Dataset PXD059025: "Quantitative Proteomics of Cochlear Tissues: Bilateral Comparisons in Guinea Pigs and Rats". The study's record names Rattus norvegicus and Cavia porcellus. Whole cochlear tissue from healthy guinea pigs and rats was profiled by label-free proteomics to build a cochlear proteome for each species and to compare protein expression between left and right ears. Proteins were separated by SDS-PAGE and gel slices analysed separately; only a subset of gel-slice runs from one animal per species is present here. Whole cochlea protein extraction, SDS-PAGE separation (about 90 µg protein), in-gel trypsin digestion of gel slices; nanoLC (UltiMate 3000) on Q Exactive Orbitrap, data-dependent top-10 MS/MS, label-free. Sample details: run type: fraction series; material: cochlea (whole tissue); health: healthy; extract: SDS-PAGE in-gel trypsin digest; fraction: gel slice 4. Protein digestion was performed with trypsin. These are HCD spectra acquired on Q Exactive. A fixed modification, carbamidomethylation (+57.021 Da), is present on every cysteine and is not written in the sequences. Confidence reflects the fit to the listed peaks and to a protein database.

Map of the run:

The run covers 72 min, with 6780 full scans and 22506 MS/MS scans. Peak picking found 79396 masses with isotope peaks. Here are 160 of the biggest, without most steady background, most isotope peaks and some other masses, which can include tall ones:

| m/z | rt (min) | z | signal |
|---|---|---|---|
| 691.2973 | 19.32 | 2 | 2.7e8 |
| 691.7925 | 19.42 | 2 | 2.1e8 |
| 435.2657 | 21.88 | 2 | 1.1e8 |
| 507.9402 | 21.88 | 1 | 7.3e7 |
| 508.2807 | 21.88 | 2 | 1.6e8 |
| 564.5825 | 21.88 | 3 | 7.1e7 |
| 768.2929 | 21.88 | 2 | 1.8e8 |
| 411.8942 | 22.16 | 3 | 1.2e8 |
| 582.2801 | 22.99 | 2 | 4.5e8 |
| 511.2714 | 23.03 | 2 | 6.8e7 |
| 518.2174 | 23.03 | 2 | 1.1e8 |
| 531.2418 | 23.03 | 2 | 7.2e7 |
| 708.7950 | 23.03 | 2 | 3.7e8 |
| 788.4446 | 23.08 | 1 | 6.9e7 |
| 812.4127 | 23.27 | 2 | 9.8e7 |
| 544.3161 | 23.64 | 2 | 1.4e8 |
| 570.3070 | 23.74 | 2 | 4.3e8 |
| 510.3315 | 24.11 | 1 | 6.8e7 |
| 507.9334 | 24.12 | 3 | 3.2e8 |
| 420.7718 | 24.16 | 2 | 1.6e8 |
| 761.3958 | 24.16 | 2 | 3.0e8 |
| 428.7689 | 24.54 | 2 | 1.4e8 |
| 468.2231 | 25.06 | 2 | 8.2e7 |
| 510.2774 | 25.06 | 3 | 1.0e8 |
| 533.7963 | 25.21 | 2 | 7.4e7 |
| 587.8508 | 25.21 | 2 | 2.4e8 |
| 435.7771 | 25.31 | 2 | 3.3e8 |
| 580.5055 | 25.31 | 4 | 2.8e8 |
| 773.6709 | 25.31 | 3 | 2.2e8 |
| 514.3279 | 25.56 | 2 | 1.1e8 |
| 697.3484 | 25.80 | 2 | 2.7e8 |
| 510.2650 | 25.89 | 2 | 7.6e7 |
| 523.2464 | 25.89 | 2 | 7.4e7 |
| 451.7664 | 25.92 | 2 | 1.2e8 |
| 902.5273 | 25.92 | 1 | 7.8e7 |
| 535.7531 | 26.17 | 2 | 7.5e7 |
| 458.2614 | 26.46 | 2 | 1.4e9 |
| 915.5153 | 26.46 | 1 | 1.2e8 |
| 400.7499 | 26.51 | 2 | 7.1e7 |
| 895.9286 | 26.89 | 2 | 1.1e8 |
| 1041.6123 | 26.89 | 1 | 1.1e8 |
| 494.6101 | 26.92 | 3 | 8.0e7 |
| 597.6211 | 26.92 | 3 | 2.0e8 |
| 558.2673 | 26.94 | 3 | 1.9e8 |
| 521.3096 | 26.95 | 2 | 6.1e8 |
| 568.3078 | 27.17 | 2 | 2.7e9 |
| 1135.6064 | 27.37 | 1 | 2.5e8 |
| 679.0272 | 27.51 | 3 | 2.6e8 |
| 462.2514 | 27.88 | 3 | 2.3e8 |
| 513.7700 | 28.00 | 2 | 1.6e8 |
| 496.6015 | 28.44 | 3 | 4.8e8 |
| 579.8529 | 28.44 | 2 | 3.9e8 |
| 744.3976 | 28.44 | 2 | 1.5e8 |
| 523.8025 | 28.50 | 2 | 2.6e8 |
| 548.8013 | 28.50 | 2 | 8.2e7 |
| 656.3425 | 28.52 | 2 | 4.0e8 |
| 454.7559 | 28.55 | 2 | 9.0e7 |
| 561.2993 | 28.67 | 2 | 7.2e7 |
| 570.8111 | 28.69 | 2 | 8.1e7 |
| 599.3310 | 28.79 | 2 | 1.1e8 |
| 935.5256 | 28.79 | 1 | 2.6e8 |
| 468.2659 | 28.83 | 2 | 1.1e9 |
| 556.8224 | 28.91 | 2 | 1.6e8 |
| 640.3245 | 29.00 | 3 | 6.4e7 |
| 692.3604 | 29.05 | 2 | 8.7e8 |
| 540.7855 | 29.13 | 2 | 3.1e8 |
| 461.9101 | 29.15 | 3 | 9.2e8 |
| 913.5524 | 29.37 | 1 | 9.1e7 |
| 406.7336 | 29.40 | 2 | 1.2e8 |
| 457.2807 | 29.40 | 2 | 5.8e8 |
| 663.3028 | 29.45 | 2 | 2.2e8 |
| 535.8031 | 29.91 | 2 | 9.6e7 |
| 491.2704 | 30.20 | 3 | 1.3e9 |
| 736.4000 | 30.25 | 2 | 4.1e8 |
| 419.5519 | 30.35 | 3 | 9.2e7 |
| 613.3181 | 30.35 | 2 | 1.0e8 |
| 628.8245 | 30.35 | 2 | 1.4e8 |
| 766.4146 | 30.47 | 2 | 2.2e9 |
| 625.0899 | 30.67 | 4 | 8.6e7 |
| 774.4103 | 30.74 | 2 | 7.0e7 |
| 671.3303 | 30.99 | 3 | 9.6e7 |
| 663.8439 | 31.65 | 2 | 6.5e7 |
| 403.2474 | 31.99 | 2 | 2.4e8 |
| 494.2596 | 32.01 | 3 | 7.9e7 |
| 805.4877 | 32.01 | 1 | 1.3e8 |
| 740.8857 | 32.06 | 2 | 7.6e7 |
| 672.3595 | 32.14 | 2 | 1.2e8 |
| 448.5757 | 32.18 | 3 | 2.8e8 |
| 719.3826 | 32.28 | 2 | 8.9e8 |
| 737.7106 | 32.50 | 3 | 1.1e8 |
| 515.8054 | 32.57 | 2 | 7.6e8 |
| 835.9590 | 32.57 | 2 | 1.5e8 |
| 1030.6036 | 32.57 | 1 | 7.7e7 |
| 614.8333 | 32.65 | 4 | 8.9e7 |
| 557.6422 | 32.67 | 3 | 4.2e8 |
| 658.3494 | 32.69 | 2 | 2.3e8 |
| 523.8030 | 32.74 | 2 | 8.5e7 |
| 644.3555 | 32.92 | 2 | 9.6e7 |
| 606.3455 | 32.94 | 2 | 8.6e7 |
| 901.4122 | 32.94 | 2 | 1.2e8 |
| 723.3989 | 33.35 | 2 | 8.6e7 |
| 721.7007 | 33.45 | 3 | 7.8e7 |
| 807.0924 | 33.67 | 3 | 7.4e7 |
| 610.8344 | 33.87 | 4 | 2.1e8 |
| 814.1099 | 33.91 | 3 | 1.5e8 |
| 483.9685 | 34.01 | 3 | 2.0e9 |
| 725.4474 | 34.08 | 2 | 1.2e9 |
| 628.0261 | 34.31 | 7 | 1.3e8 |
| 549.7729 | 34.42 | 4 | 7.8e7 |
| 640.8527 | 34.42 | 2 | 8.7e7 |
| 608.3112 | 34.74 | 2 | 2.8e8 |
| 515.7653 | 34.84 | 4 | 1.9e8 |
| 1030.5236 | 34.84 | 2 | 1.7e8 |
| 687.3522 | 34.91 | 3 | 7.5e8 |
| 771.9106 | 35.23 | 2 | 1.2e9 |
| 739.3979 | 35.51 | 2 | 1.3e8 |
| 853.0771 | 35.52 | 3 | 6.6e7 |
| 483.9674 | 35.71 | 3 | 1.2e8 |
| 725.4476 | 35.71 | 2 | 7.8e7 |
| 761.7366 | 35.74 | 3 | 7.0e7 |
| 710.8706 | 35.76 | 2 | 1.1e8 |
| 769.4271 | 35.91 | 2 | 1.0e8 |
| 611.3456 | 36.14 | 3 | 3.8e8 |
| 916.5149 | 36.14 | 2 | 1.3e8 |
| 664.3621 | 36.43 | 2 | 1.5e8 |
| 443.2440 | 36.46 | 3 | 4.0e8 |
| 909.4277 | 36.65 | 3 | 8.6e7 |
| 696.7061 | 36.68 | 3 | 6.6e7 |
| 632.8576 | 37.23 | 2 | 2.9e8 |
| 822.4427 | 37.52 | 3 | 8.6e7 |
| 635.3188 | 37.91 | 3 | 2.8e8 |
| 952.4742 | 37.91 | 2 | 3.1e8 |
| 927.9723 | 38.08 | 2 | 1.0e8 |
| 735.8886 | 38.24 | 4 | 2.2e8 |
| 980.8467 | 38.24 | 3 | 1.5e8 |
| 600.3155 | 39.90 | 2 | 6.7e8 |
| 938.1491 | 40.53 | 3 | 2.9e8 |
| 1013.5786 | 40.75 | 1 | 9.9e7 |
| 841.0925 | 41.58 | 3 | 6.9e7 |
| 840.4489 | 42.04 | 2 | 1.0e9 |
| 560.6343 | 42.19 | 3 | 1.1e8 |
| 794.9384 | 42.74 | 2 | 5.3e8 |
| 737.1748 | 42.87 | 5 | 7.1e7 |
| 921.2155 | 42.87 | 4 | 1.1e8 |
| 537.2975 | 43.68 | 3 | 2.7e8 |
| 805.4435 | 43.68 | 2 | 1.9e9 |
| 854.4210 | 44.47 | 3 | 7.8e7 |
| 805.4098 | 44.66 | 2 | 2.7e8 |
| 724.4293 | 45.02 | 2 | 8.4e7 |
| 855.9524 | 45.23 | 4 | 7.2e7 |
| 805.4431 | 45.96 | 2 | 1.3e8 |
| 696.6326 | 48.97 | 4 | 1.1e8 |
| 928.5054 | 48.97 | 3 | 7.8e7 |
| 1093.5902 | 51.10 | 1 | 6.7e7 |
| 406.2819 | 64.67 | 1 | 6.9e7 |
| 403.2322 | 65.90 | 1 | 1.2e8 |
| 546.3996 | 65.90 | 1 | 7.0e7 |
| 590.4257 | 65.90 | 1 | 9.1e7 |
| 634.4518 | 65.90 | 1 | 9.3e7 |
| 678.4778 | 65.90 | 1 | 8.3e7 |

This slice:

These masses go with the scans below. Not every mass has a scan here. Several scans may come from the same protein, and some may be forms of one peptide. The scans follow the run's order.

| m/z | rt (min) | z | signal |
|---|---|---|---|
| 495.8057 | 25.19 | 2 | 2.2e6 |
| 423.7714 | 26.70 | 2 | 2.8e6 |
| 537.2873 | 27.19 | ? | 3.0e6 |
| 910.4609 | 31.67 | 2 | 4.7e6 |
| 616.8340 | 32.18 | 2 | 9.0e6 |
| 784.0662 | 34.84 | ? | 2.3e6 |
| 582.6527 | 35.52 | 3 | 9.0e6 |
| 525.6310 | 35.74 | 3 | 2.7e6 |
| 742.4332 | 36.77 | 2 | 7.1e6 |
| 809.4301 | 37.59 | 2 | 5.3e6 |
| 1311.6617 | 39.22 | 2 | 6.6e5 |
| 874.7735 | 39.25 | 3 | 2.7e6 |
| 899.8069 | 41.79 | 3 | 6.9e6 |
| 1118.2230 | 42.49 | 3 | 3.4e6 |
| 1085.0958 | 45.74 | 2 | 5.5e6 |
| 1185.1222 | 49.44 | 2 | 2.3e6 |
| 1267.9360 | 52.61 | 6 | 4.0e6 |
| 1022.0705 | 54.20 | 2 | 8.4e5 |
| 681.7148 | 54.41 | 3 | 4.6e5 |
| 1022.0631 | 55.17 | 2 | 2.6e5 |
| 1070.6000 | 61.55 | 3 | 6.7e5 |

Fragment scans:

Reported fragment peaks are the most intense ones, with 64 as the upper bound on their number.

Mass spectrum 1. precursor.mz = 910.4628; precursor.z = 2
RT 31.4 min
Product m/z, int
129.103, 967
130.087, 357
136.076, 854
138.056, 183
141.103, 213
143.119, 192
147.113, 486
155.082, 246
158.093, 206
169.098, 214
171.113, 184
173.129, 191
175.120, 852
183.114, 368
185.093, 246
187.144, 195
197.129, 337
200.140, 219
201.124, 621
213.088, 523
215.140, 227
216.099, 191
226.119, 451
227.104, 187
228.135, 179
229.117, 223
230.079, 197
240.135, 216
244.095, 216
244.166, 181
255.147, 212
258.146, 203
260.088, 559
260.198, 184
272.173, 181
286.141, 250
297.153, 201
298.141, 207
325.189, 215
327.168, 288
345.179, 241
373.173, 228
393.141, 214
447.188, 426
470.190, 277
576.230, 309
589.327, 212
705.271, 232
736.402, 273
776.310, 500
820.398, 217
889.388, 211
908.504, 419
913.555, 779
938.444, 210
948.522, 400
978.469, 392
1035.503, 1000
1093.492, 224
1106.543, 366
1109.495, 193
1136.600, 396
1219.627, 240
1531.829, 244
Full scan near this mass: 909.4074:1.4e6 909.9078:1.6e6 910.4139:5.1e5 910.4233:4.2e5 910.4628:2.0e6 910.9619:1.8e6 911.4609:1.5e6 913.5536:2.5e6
Likeliest peptide: EVSDGIIAPGYEEEALK (prob. 99%)
Ion assignments:
  1035.503 y9
  129.103 y1-H2O
  136.076 Imm-Y
  201.124 a2
  260.088 int SDG
  147.113 y1
  226.119 int APG
  447.188 int PGYE
  1106.543 y10
  130.087 y1-NH3
  576.230 int PGYEE
  470.190 b5-H2O
  286.141 int DGI
  1219.627 y11
  705.271 int PGYEEE
  373.173 int SDGI
  229.117 b2
  589.327 y5
  938.444 y8
  298.141 b3-H2O
  260.198 y2

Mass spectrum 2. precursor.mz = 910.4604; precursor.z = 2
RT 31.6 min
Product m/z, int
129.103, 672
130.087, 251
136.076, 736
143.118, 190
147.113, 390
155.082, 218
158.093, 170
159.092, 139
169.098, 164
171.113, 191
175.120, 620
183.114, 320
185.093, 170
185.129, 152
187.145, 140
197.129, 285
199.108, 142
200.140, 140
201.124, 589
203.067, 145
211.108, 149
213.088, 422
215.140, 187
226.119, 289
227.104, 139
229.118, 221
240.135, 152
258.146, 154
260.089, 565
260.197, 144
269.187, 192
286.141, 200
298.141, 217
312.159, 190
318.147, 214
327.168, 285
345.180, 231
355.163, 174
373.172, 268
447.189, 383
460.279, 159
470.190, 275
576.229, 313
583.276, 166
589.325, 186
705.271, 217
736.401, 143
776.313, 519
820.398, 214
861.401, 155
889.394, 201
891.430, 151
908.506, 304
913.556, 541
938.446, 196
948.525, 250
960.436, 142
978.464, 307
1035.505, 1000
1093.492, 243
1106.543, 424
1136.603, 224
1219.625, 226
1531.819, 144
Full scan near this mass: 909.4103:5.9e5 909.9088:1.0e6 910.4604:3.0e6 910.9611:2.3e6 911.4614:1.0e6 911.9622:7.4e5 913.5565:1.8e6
Same precursor as scan 1 and at about the same time. Shared peaks include that scan's b2, y1, y2, y5, y8, y9, y10 and y11.
Likeliest peptide: EVSDGIIAPGYEEEALK (prob. 98%)
Ion assignments:
  1035.505 y9
  136.076 Imm-Y
  129.103 y1-H2O
  201.124 a2
  260.089 int SDG
  1106.543 y10
  147.113 y1
  447.189 int PGYE
  576.229 int PGYEE
  226.119 int APG
  470.190 b5-H2O
  373.172 int SDGI
  130.087 y1-NH3
  1219.625 y11
  229.118 b2
  705.271 int PGYEEE
  298.141 b3-H2O
  318.147 int PGY
  286.141 int DGI
  938.446 y8
  589.325 y5
  583.276 b6-H2O
  460.279 y4
  211.108 b2-H2O
  260.197 y2

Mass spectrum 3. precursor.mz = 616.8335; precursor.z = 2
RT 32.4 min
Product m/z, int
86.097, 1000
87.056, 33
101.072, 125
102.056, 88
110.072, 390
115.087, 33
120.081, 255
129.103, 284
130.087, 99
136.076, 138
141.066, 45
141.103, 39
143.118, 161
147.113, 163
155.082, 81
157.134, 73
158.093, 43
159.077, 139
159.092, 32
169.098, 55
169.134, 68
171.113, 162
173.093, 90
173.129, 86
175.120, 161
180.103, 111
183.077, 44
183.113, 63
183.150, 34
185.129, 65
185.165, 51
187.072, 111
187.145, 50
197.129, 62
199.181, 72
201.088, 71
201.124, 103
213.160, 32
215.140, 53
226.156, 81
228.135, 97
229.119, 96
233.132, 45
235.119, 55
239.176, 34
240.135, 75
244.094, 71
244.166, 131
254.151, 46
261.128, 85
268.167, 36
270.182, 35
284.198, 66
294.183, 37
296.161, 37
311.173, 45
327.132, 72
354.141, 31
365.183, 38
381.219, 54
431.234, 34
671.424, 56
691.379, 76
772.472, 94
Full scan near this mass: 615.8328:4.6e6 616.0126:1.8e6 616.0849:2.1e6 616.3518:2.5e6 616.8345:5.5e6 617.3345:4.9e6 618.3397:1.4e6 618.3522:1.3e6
Likeliest peptide: EALDLPAAASFK (prob. 90%)
Ion assignments:
  86.097 Imm-L/I
  129.103 y1-H2O
  120.081 Imm-F
  147.113 y1
  130.087 y1-NH3
  173.093 a2
  102.056 a1
  691.379 y7
  240.135 int PAA
  201.088 b2
  381.219 y3
  311.173 int PAAA
  183.077 b2-H2O
  296.161 b3-H2O
  294.183 y2

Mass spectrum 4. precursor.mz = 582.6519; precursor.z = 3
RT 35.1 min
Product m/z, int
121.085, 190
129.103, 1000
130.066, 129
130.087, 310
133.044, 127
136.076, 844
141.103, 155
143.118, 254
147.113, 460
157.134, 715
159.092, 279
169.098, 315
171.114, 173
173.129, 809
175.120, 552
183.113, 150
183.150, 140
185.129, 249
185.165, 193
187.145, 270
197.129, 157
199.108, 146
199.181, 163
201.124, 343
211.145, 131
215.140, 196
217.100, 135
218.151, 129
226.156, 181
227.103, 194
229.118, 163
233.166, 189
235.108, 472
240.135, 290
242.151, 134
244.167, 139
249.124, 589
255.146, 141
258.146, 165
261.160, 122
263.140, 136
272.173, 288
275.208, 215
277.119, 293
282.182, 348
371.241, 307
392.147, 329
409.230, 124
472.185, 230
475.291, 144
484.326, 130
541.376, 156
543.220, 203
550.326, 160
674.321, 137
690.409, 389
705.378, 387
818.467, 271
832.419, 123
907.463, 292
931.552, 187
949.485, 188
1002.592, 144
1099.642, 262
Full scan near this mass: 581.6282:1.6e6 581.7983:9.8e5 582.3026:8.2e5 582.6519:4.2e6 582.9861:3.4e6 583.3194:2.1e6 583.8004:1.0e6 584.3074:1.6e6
Likeliest peptide: ALFEDAPALLTEAEKK (prob. 99%)
Ion assignments:
  129.103 y1-H2O
  157.134 a2
  147.113 y1
  705.378 y6
  282.182 int PAL
  392.147 int FED
  130.087 y1-NH3
  240.135 int APA
  818.467 y7
  1099.642 y10
  185.129 b2
  275.208 y2
  931.552 y8
  550.326 y10++
  475.291 y4
  1002.592 y9

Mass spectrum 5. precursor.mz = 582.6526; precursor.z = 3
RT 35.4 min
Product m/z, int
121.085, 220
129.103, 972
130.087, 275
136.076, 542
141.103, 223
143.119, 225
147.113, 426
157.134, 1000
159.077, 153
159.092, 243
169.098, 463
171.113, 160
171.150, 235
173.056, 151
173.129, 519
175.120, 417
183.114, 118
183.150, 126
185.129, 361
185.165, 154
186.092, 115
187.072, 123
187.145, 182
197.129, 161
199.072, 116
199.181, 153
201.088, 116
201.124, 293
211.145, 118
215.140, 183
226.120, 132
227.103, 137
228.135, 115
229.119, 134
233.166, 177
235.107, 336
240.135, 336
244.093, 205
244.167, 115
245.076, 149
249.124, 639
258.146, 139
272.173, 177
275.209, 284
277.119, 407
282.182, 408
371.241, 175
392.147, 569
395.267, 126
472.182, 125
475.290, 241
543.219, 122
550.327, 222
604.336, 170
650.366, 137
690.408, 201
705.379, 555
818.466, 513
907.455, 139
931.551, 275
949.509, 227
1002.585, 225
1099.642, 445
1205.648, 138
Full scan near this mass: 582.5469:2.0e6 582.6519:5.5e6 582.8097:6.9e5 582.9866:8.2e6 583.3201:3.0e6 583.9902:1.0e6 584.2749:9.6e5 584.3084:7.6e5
The same precursor as scan 4 and at about the same time. Recurring here: scan 4's y2, y4, y6, y7, y8, y9, y10 and y10++.
Likeliest peptide: ALFEDAPALLTEAEKK (prob. 99%)
Ion assignments:
  157.134 a2
  129.103 y1-H2O
  392.147 int FED
  705.379 y6
  818.466 y7
  1099.642 y10
  147.113 y1
  282.182 int PAL
  185.129 b2
  240.135 int APA
  275.209 y2
  130.087 y1-NH3
  931.551 y8
  475.290 y4
  1002.585 y9
  550.327 y10++
  604.336 y5
  395.267 int PALL

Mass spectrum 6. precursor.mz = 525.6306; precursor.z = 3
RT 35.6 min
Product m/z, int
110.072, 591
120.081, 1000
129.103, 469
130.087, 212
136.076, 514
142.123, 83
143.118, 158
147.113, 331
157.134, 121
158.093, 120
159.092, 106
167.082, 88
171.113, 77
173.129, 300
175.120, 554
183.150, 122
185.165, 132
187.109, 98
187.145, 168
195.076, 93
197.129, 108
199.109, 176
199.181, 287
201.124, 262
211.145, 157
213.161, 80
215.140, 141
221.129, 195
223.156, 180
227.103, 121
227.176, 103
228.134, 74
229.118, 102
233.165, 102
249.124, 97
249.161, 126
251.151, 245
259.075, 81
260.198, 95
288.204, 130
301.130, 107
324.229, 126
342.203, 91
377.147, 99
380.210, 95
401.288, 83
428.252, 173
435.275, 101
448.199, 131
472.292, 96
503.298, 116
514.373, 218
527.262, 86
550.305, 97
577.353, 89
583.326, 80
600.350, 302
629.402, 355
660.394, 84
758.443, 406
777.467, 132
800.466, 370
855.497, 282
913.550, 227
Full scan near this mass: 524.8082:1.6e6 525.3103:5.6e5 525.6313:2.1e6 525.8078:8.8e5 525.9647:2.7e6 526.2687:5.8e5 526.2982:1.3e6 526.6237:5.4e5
Likeliest peptide: ITFYHLSLPTNIR (prob. 99%)
Ion assignments:
  120.081 Imm-F
  110.072 Imm-H
  175.120 y1
  136.076 Imm-Y
  800.466 y7
  600.350 y5
  913.550 y8
  187.145 a2
  215.140 b2
  448.199 int FYH
  288.204 y2
  158.093 y1-NH3
  503.298 y4
  197.129 b2-H2O
  583.326 y5-NH3

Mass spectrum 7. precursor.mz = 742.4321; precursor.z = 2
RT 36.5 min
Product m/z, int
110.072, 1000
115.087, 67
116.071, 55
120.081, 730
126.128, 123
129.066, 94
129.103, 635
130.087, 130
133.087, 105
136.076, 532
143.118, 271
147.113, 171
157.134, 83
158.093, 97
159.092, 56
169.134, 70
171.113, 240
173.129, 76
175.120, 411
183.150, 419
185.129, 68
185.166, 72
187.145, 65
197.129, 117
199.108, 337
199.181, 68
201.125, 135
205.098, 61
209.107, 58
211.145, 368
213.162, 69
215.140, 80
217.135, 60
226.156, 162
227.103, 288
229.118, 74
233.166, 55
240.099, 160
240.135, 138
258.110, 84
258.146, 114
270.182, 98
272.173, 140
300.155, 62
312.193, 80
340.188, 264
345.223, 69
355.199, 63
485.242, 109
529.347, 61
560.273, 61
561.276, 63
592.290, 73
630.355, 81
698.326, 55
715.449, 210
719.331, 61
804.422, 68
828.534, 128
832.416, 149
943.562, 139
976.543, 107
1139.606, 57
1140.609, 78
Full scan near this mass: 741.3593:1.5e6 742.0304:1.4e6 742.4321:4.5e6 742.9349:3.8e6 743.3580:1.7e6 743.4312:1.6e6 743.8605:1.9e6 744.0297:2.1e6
Likeliest peptide: AVEQIDIGGVTLLR (prob. 90%)
Ion assignments:
  175.120 y1
  143.118 a2
  171.113 b2
  715.449 y7
  943.562 y9
  828.534 y8
  158.093 y1-NH3
  300.155 b3

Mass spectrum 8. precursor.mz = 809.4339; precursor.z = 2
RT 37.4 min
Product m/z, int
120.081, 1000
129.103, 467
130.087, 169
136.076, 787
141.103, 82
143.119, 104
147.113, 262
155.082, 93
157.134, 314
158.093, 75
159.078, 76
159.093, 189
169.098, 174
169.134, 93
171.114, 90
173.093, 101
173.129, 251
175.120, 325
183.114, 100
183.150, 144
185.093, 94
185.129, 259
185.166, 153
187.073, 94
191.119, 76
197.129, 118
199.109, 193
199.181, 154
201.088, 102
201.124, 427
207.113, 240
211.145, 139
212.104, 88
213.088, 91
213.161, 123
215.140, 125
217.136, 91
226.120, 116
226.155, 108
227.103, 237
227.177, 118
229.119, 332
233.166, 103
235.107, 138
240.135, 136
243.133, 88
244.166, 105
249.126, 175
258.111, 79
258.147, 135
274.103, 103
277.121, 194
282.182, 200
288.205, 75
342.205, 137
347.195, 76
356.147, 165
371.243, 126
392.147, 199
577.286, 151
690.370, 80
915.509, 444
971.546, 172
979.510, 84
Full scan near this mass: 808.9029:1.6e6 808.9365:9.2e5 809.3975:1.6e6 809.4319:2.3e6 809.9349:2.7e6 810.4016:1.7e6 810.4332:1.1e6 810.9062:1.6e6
Against scan 4, the neutral mass is about 128.08 Da lighter. Recurring here: scan 4's b2 and y1. Moved by the same mass: scan 4's y6 to 577.286 (y5 here), y7 to 690.370 (y6 here), y10 to 971.546 (y9 here).
Likeliest peptide: ALFEDAPALLTEAEK (prob. 90%)
Ion assignments:
  120.081 Imm-F
  129.103 y1-H2O
  157.134 a2
  147.113 y1
  185.129 b2
  282.182 int PAL
  392.147 int FED
  971.546 y9
  130.087 y1-NH3
  577.286 y5
  240.135 int APA
  258.147 y2-H2O
  690.370 y6
  347.195 y3

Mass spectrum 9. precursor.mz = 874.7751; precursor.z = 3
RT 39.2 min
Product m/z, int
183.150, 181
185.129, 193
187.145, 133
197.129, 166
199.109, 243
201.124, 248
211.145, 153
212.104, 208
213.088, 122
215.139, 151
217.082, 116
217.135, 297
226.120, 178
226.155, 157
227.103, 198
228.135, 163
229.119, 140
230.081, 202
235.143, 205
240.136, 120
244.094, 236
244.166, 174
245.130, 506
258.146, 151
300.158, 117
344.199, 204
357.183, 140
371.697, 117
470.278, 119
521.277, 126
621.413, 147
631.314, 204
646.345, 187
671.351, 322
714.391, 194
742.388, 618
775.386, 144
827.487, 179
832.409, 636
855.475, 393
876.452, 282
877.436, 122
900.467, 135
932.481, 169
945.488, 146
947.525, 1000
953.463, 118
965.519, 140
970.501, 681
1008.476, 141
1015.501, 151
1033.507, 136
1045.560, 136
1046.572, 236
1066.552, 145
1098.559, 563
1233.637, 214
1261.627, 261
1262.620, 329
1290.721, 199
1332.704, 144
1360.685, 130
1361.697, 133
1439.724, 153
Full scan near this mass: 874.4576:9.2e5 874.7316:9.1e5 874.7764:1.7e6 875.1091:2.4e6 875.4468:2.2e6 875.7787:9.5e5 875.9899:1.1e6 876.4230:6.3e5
Likeliest peptide: RAEISNAIDQYVTDTIGEGDDLVK (prob. 99%)
Ion assignments:
  970.501 b9
  832.409 y8
  742.388 b7
  1098.559 b10
  855.475 b8
  1262.620 y12
  671.351 b6
  1261.627 b11
  244.094 int GEG
  1233.637 a11
  631.314 b11++
  714.391 a7
  646.345 y6
  945.488 y9
  775.386 y7
  1332.704 a12
  1033.507 y19++
  1361.697 y13
  1360.685 b12
  470.278 b4
  371.697 b7++
  300.158 int AID

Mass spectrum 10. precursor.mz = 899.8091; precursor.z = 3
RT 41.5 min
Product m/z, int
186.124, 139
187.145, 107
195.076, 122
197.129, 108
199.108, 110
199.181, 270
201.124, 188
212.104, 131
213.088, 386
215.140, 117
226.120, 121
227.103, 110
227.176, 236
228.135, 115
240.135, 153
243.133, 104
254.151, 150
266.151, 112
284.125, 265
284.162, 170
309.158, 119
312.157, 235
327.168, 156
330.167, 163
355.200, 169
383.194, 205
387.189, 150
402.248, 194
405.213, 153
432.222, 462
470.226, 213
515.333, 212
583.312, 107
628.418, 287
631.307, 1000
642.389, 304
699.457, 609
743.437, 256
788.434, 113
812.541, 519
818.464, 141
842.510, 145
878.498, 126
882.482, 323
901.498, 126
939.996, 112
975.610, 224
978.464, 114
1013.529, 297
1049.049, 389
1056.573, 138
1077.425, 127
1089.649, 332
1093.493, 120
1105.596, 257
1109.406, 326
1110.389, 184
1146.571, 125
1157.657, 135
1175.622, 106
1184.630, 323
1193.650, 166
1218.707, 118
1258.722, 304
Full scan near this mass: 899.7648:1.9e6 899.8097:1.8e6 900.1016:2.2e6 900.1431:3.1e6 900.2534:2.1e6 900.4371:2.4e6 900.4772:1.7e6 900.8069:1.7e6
Likeliest peptide: (ac)-TSVGTLAFDEYGRPFLIIKDQER (prob. 99%)
Ion assignments:
  432.222 y3
  1049.049 y17++
  213.088 b2-H2O
  882.482 y14++
  1184.630 y20++
  1258.722 y10
  1013.529 y16++
  1105.596 y18++
  312.157 b3-H2O
  470.226 b5-H2O
  330.167 b3
  387.189 b4
  788.434 y6
  939.996 y15++
  583.312 b6-H2O
  1175.622 y20-H2O++

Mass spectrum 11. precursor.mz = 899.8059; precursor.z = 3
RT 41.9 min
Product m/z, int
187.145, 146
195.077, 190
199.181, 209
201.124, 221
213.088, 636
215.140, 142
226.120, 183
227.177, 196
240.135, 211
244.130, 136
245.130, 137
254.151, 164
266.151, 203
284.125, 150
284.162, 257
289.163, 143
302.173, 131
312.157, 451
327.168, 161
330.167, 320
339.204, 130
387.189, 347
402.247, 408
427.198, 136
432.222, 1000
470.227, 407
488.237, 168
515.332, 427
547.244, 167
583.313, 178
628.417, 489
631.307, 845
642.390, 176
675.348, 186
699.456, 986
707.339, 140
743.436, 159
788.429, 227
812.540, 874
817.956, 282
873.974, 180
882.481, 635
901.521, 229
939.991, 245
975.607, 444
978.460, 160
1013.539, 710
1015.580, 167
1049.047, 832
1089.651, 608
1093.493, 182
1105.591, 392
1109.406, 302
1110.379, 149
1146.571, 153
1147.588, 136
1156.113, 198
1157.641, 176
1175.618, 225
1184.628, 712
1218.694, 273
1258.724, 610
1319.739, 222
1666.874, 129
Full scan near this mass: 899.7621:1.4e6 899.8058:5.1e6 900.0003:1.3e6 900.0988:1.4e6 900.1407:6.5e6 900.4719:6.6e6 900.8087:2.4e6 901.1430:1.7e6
The same precursor as scan 10 and at about the same time. Recurring here: that scan's y6, y10, y14++, y15++, y16++, y17++, y18++ and y20++.
Likeliest peptide: (ac)-TSVGTLAFDEYGRPFLIIKDQER (prob. 99%)
Ion assignments:
  432.222 y3
  1049.047 y17++
  1184.628 y20++
  1013.539 y16++
  213.088 b2-H2O
  882.481 y14++
  1258.724 y10
  312.157 b3-H2O
  470.227 b5-H2O
  1105.591 y18++
  387.189 b4
  330.167 b3
  817.956 y13++
  939.991 y15++
  901.521 y7
  788.429 y6
  1175.618 y20-H2O++
  199.181 int LI-CO
  1156.113 y19++
  227.177 int LI
  675.348 y5
  873.974 y14-NH3++
  583.313 b6-H2O
  488.237 b5
  547.244 y4
  187.145 int TL-CO
  215.140 int TL
  245.130 int PF
  244.130 int KD
  1147.588 y19-NH3++
  302.173 a3

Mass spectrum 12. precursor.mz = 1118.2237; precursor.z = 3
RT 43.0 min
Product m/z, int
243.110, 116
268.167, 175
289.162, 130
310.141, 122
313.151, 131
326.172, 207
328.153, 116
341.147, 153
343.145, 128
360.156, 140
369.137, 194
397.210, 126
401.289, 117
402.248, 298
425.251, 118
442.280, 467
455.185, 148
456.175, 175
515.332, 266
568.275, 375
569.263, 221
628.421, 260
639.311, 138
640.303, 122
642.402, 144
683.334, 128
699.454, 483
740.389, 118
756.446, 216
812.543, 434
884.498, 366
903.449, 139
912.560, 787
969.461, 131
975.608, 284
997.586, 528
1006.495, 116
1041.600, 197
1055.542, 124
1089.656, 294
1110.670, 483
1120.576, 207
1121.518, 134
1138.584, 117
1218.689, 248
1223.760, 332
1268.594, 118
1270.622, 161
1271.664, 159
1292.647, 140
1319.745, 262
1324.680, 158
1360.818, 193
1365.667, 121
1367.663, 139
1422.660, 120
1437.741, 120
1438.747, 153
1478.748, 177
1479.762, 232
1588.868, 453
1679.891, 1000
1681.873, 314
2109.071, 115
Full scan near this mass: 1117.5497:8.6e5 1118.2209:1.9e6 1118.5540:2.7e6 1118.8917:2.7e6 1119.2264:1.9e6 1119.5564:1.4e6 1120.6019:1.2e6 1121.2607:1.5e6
Likeliest peptide: ETGANLAICQWGFDDEANHLLLQNSLPAVR (prob. 90%)
Ion assignments:
  997.586 y9
  1110.670 y10
  442.280 y4
  568.275 b6-H2O
  884.498 y8
  1223.760 y11
  569.263 b6-NH3
  756.446 y7
  1360.818 y12
  456.175 b5-NH3
  268.167 int PAV
  341.147 b4-H2O
  455.185 b5-H2O
  642.402 y6
  639.311 b7-H2O
  640.303 b7-NH3
  425.251 y4-NH3
  243.110 int GAN
  2109.071 y19

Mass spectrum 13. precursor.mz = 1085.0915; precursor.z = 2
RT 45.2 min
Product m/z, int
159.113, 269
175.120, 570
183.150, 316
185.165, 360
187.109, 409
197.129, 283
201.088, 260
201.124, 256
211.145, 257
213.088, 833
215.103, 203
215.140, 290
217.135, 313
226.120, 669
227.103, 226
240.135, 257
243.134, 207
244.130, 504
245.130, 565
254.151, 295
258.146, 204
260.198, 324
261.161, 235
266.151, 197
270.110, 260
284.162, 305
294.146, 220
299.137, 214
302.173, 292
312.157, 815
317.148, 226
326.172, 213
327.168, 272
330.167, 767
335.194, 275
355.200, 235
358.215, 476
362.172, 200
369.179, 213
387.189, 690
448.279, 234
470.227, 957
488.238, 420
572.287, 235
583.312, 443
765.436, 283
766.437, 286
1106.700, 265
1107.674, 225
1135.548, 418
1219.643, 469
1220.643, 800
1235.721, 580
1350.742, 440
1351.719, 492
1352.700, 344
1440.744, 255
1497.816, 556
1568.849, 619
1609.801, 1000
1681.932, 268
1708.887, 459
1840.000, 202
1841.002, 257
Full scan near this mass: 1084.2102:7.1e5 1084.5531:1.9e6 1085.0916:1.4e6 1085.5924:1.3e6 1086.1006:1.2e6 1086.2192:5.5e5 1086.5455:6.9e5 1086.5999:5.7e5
Compared with scan 11, the neutral mass is about 528.23 Da lighter. Recurring here: scan 11's b3, b4 and b5. Moved by the same mass: that scan's y6 to 260.198 (y2 here).
Likeliest peptide: (ac)-TSVGTLAFDEYGRPFLIIK (prob. 90%)
Ion assignments:
  470.227 b5-H2O
  213.088 b2-H2O
  312.157 b3-H2O
  330.167 b3
  387.189 b4
  226.120 int SVG-H2O
  1568.849 y13
  1235.721 y10
  1497.816 y12
  244.130 int SVG
  358.215 int PFL
  583.312 b6-H2O
  1350.742 y11
  488.238 b5
  260.198 y2
  302.173 a3
  1681.932 y14
  240.135 int VGT-H2O
  1841.002 y16 isotope
  369.179 b4-H2O
  258.146 int VGT
  1840.000 y16

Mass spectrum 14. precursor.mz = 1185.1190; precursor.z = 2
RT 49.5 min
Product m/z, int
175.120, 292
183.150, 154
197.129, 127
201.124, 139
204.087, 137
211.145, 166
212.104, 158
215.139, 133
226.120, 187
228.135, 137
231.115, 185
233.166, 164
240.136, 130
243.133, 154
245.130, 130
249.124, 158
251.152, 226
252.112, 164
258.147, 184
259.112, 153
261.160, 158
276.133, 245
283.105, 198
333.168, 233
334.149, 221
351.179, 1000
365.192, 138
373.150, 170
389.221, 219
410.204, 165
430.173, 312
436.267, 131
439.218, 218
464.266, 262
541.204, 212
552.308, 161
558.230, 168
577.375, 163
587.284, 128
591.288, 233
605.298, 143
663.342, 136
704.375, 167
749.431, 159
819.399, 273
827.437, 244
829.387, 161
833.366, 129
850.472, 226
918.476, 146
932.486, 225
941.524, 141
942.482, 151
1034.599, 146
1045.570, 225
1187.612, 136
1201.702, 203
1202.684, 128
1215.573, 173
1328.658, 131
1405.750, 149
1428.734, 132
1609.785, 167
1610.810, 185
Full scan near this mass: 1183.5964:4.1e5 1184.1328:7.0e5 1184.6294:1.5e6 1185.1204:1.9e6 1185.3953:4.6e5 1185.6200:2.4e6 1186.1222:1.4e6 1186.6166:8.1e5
Likeliest peptide: EFNGQQFILEEAITGDFALVK (prob. 90%)
Ion assignments:
  430.173 b4-H2O
  850.472 y8
  373.150 b3-H2O
  558.230 b5-H2O
  577.375 y5
  749.431 y7
  249.124 a2
  259.112 b2-H2O
  1405.750 y13
  1034.599 y10
  833.366 b7-H2O

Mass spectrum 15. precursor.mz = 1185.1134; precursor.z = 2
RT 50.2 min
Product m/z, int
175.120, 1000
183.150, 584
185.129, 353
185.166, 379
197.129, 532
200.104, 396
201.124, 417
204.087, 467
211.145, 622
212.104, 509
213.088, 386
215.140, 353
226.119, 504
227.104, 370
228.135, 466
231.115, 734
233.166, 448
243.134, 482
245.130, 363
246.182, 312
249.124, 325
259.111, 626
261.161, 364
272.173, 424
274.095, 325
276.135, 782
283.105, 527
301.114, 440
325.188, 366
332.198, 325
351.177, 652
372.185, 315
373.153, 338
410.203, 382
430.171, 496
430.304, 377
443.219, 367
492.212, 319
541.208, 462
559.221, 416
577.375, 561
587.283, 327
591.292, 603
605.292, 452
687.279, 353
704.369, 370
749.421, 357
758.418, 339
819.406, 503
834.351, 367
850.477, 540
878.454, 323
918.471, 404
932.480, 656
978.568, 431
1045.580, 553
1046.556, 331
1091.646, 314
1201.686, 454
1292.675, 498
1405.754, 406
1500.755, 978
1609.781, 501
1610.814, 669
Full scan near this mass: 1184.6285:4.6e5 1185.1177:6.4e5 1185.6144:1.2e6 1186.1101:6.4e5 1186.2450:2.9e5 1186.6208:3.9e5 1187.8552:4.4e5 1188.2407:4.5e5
Same precursor as scan 14. The peaks in common include scan 14's y5, y7, y8 and y13.
Likeliest peptide: EFNGQQFILEEAITGDFALVK (prob. 90%)
Ion assignments:
  259.111 b2-H2O
  577.375 y5
  850.477 y8
  1292.675 y12
  430.171 b4-H2O
  559.221 b5-NH3
  1405.754 y13
  430.304 y4
  834.351 b7-NH3
  749.421 y7
  687.279 b6-NH3
  373.153 b3-H2O
  332.198 int FAL
  249.124 a2
  246.182 y2

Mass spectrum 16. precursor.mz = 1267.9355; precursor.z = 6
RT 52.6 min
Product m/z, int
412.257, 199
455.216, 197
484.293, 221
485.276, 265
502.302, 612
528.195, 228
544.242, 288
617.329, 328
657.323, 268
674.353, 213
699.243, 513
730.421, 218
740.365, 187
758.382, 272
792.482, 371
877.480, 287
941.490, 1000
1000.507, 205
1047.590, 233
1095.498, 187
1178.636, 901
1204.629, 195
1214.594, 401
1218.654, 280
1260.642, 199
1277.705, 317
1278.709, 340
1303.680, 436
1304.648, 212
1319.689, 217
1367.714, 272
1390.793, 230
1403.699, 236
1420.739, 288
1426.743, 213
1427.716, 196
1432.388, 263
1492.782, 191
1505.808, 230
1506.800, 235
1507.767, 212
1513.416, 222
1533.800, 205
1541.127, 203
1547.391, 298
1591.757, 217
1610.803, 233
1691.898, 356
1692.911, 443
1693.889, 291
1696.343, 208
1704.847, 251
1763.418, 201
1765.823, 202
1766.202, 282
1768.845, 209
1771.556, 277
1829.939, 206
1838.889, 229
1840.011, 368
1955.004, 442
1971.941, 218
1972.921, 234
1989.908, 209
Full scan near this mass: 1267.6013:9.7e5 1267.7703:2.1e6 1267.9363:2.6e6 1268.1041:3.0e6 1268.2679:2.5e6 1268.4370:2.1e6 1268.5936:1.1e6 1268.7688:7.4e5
Likeliest peptide: unassigned

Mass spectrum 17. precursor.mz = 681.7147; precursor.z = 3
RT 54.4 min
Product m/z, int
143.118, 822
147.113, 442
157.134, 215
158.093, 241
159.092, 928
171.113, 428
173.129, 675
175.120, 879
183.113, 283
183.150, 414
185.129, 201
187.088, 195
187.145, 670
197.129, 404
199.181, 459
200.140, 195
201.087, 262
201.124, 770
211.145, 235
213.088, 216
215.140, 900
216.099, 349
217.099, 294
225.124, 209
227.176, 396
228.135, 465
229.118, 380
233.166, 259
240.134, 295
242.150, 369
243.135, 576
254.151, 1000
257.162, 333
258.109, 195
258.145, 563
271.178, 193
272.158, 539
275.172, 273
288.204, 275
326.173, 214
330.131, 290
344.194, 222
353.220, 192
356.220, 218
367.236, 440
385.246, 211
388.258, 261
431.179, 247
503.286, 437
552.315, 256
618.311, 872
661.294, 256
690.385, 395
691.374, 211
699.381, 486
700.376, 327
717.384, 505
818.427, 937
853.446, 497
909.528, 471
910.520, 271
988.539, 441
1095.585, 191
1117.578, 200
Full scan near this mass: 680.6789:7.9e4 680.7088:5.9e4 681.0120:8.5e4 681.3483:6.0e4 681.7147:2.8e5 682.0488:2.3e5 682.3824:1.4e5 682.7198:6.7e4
Likeliest peptide: GLTLIELWEGLTVDDIQK (prob. 99%)
Ion assignments:
  254.151 b3-H2O
  818.427 y7
  159.092 Imm-W
  618.311 y5
  143.118 a2
  258.145 y2-NH3
  272.158 b3
  717.384 y6
  147.113 y1
  988.539 y9
  367.236 b4-H2O
  503.286 y4
  171.113 b2
  257.162 y2-H2O
  330.131 int VDD
  275.172 y2
  388.258 y3
  431.179 int TVDD
  356.220 int LIE
  385.246 b4
  1117.578 y10

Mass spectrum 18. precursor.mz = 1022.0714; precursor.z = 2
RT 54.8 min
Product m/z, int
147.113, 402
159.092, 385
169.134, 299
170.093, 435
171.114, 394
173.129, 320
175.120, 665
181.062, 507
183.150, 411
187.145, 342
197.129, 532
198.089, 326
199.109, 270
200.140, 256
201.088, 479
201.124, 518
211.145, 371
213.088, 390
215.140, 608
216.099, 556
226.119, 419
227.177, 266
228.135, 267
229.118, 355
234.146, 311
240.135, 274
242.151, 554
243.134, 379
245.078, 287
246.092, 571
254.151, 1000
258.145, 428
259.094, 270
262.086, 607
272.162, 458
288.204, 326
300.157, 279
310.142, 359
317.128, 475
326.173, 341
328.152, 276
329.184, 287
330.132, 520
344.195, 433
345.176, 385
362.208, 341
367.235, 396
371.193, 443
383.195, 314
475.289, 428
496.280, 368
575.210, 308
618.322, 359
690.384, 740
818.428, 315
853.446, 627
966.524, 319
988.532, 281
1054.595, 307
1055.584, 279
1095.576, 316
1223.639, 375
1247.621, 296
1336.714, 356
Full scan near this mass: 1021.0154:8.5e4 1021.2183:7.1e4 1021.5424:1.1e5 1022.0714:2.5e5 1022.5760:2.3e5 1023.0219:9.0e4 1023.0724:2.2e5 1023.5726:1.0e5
Same neutral mass as scan 17, in a different charge state and at about the same time. Shared peaks include scan 17's b2, b3, y1, y7 and y9.
Likeliest peptide: GLTLIELWEGLTVDDIQK (prob. 90%)
Ion assignments:
  254.151 b3-H2O
  272.162 b3
  258.145 y2-NH3
  147.113 y1
  367.235 b4-H2O
  171.114 b2
  159.092 Imm-W
  818.428 y7
  988.532 y9
  1055.584 b9
Likely interfering peptide: NM(ox)AEEIIQEIYSQIQSK (2+), giving y2 234.146, b2 262.086, y3 362.208, y4 475.289, y6 690.384, y7 853.446, y8 966.524, y9 1095.576, y10 1223.639, y11 1336.714

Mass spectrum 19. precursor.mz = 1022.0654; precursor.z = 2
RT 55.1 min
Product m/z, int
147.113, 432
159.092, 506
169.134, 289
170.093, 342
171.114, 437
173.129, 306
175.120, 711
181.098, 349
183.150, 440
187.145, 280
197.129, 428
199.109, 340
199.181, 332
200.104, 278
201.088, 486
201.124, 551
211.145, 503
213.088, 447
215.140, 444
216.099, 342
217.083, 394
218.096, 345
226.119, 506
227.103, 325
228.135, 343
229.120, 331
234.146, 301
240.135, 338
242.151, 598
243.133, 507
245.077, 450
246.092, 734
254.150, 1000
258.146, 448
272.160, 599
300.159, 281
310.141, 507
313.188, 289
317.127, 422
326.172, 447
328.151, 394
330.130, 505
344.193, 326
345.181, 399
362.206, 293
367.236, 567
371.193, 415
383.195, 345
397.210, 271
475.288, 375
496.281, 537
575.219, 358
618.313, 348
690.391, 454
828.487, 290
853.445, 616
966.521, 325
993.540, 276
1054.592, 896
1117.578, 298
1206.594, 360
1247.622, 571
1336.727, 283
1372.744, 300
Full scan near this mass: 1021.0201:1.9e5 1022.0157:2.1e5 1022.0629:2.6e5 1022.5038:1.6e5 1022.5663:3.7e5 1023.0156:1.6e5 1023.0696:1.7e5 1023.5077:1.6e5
Same neutral mass as scan 17, at another charge. Recurring here: scan 17's b2, b3, y1, y5 and y10.
Likeliest peptide: GLTLIELWEGLTVDDIQK (prob. 90%)
Ion assignments:
  254.150 b3-H2O
  272.160 b3
  367.236 b4-H2O
  159.092 Imm-W
  258.146 y2-NH3
  171.114 b2
  147.113 y1
  618.313 y5
  1117.578 y10
  993.540 y17++

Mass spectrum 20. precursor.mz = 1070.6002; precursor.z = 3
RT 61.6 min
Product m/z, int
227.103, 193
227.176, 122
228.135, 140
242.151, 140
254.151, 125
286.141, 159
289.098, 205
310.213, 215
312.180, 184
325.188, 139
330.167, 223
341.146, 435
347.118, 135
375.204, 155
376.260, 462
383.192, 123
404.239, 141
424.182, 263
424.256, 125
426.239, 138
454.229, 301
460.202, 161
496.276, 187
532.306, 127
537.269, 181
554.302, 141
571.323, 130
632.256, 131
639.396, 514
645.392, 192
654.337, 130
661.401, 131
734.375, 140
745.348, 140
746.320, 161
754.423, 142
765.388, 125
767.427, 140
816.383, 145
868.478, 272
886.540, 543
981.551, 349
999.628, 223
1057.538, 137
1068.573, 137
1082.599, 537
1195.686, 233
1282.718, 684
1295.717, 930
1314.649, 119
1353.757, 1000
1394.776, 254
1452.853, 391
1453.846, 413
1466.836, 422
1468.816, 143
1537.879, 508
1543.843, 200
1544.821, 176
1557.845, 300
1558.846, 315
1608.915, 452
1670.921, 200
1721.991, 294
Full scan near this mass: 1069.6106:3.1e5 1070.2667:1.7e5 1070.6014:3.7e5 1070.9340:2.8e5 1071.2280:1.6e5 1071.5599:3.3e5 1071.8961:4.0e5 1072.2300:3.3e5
Likeliest peptide: DIPDGATILVGGFGLCGIPENLIGALLQTGVK selected as M+1 (prob. 55%); alternatively something else (prob. 45%)
Ion assignments:
  886.540 y9
  1453.846 y14 isotope
  1452.853 y14
  999.628 y10
  645.392 y6
  532.306 y5
  765.388 b8-H2O

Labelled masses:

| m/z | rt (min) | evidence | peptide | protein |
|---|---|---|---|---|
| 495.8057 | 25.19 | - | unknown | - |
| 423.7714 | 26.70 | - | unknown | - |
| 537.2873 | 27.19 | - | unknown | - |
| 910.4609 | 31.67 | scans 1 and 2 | EVSDGIIAPGYEEEALK | ATIC |
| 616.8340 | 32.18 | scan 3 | EALDLPAAASFK | ATIC |
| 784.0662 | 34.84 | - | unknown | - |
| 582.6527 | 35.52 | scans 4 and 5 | ALFEDAPALLTEAEKK | ATIC |
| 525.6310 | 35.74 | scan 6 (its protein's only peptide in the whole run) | ITFYHLSLPTNIR | FBLN1 (rests on one peptide) |
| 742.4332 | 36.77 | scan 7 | AVEQIDIGGVTLLR | ATIC |
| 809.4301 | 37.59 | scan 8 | ALFEDAPALLTEAEK | ATIC |
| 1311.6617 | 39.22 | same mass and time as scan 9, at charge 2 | RAEISNAIDQYVTDTIGEGDDLVK | ATIC |
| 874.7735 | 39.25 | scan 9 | RAEISNAIDQYVTDTIGEGDDLVK | ATIC |
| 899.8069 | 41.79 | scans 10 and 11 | (ac)-TSVGTLAFDEYGRPFLIIKDQER | CCT5 |
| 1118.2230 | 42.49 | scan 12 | ETGANLAICQWGFDDEANHLLLQNSLPAVR | CCT5 |
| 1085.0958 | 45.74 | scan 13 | (ac)-TSVGTLAFDEYGRPFLIIK | CCT5 |
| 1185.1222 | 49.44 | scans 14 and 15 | EFNGQQFILEEAITGDFALVK | OXCT1 |
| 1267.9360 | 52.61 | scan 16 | unknown | - |
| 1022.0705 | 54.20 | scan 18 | GLTLIELWEGLTVDDIQK | OXCT1 |
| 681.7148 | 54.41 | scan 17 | GLTLIELWEGLTVDDIQK | OXCT1 |
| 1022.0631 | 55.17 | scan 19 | GLTLIELWEGLTVDDIQK | OXCT1 |
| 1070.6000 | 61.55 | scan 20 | DIPDGATILVGGFGLCGIPENLIGALLQTGVK selected as M+1 (uncertain) | OXCT1, if the peptide is right |

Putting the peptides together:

- Scans 1, 2, 3, 4, 5, 7, 8 and 9: 6 peptides of Bifunctional purine biosynthesis protein ATIC (ATIC, H0VM96). These scans cover residues 89-102, 224-235, 305-321, 453-476 and 479-494 of its 561 residues.
- Scans 10, 11, 12 and 13: 3 peptides of T-complex protein 1 subunit epsilon (CCT5, H0UXK6). These scans cover residues 2-24 and 294-323 of its 541 residues.
- Scans 14, 15, 17, 18 and 19: 2 peptides of Succinyl-CoA:3-ketoacid-coenzyme A transferase (OXCT1, A0A286X7M2). These scans cover residues 191-211 and 483-500 of its 520 residues. Scan 20 may belong here too.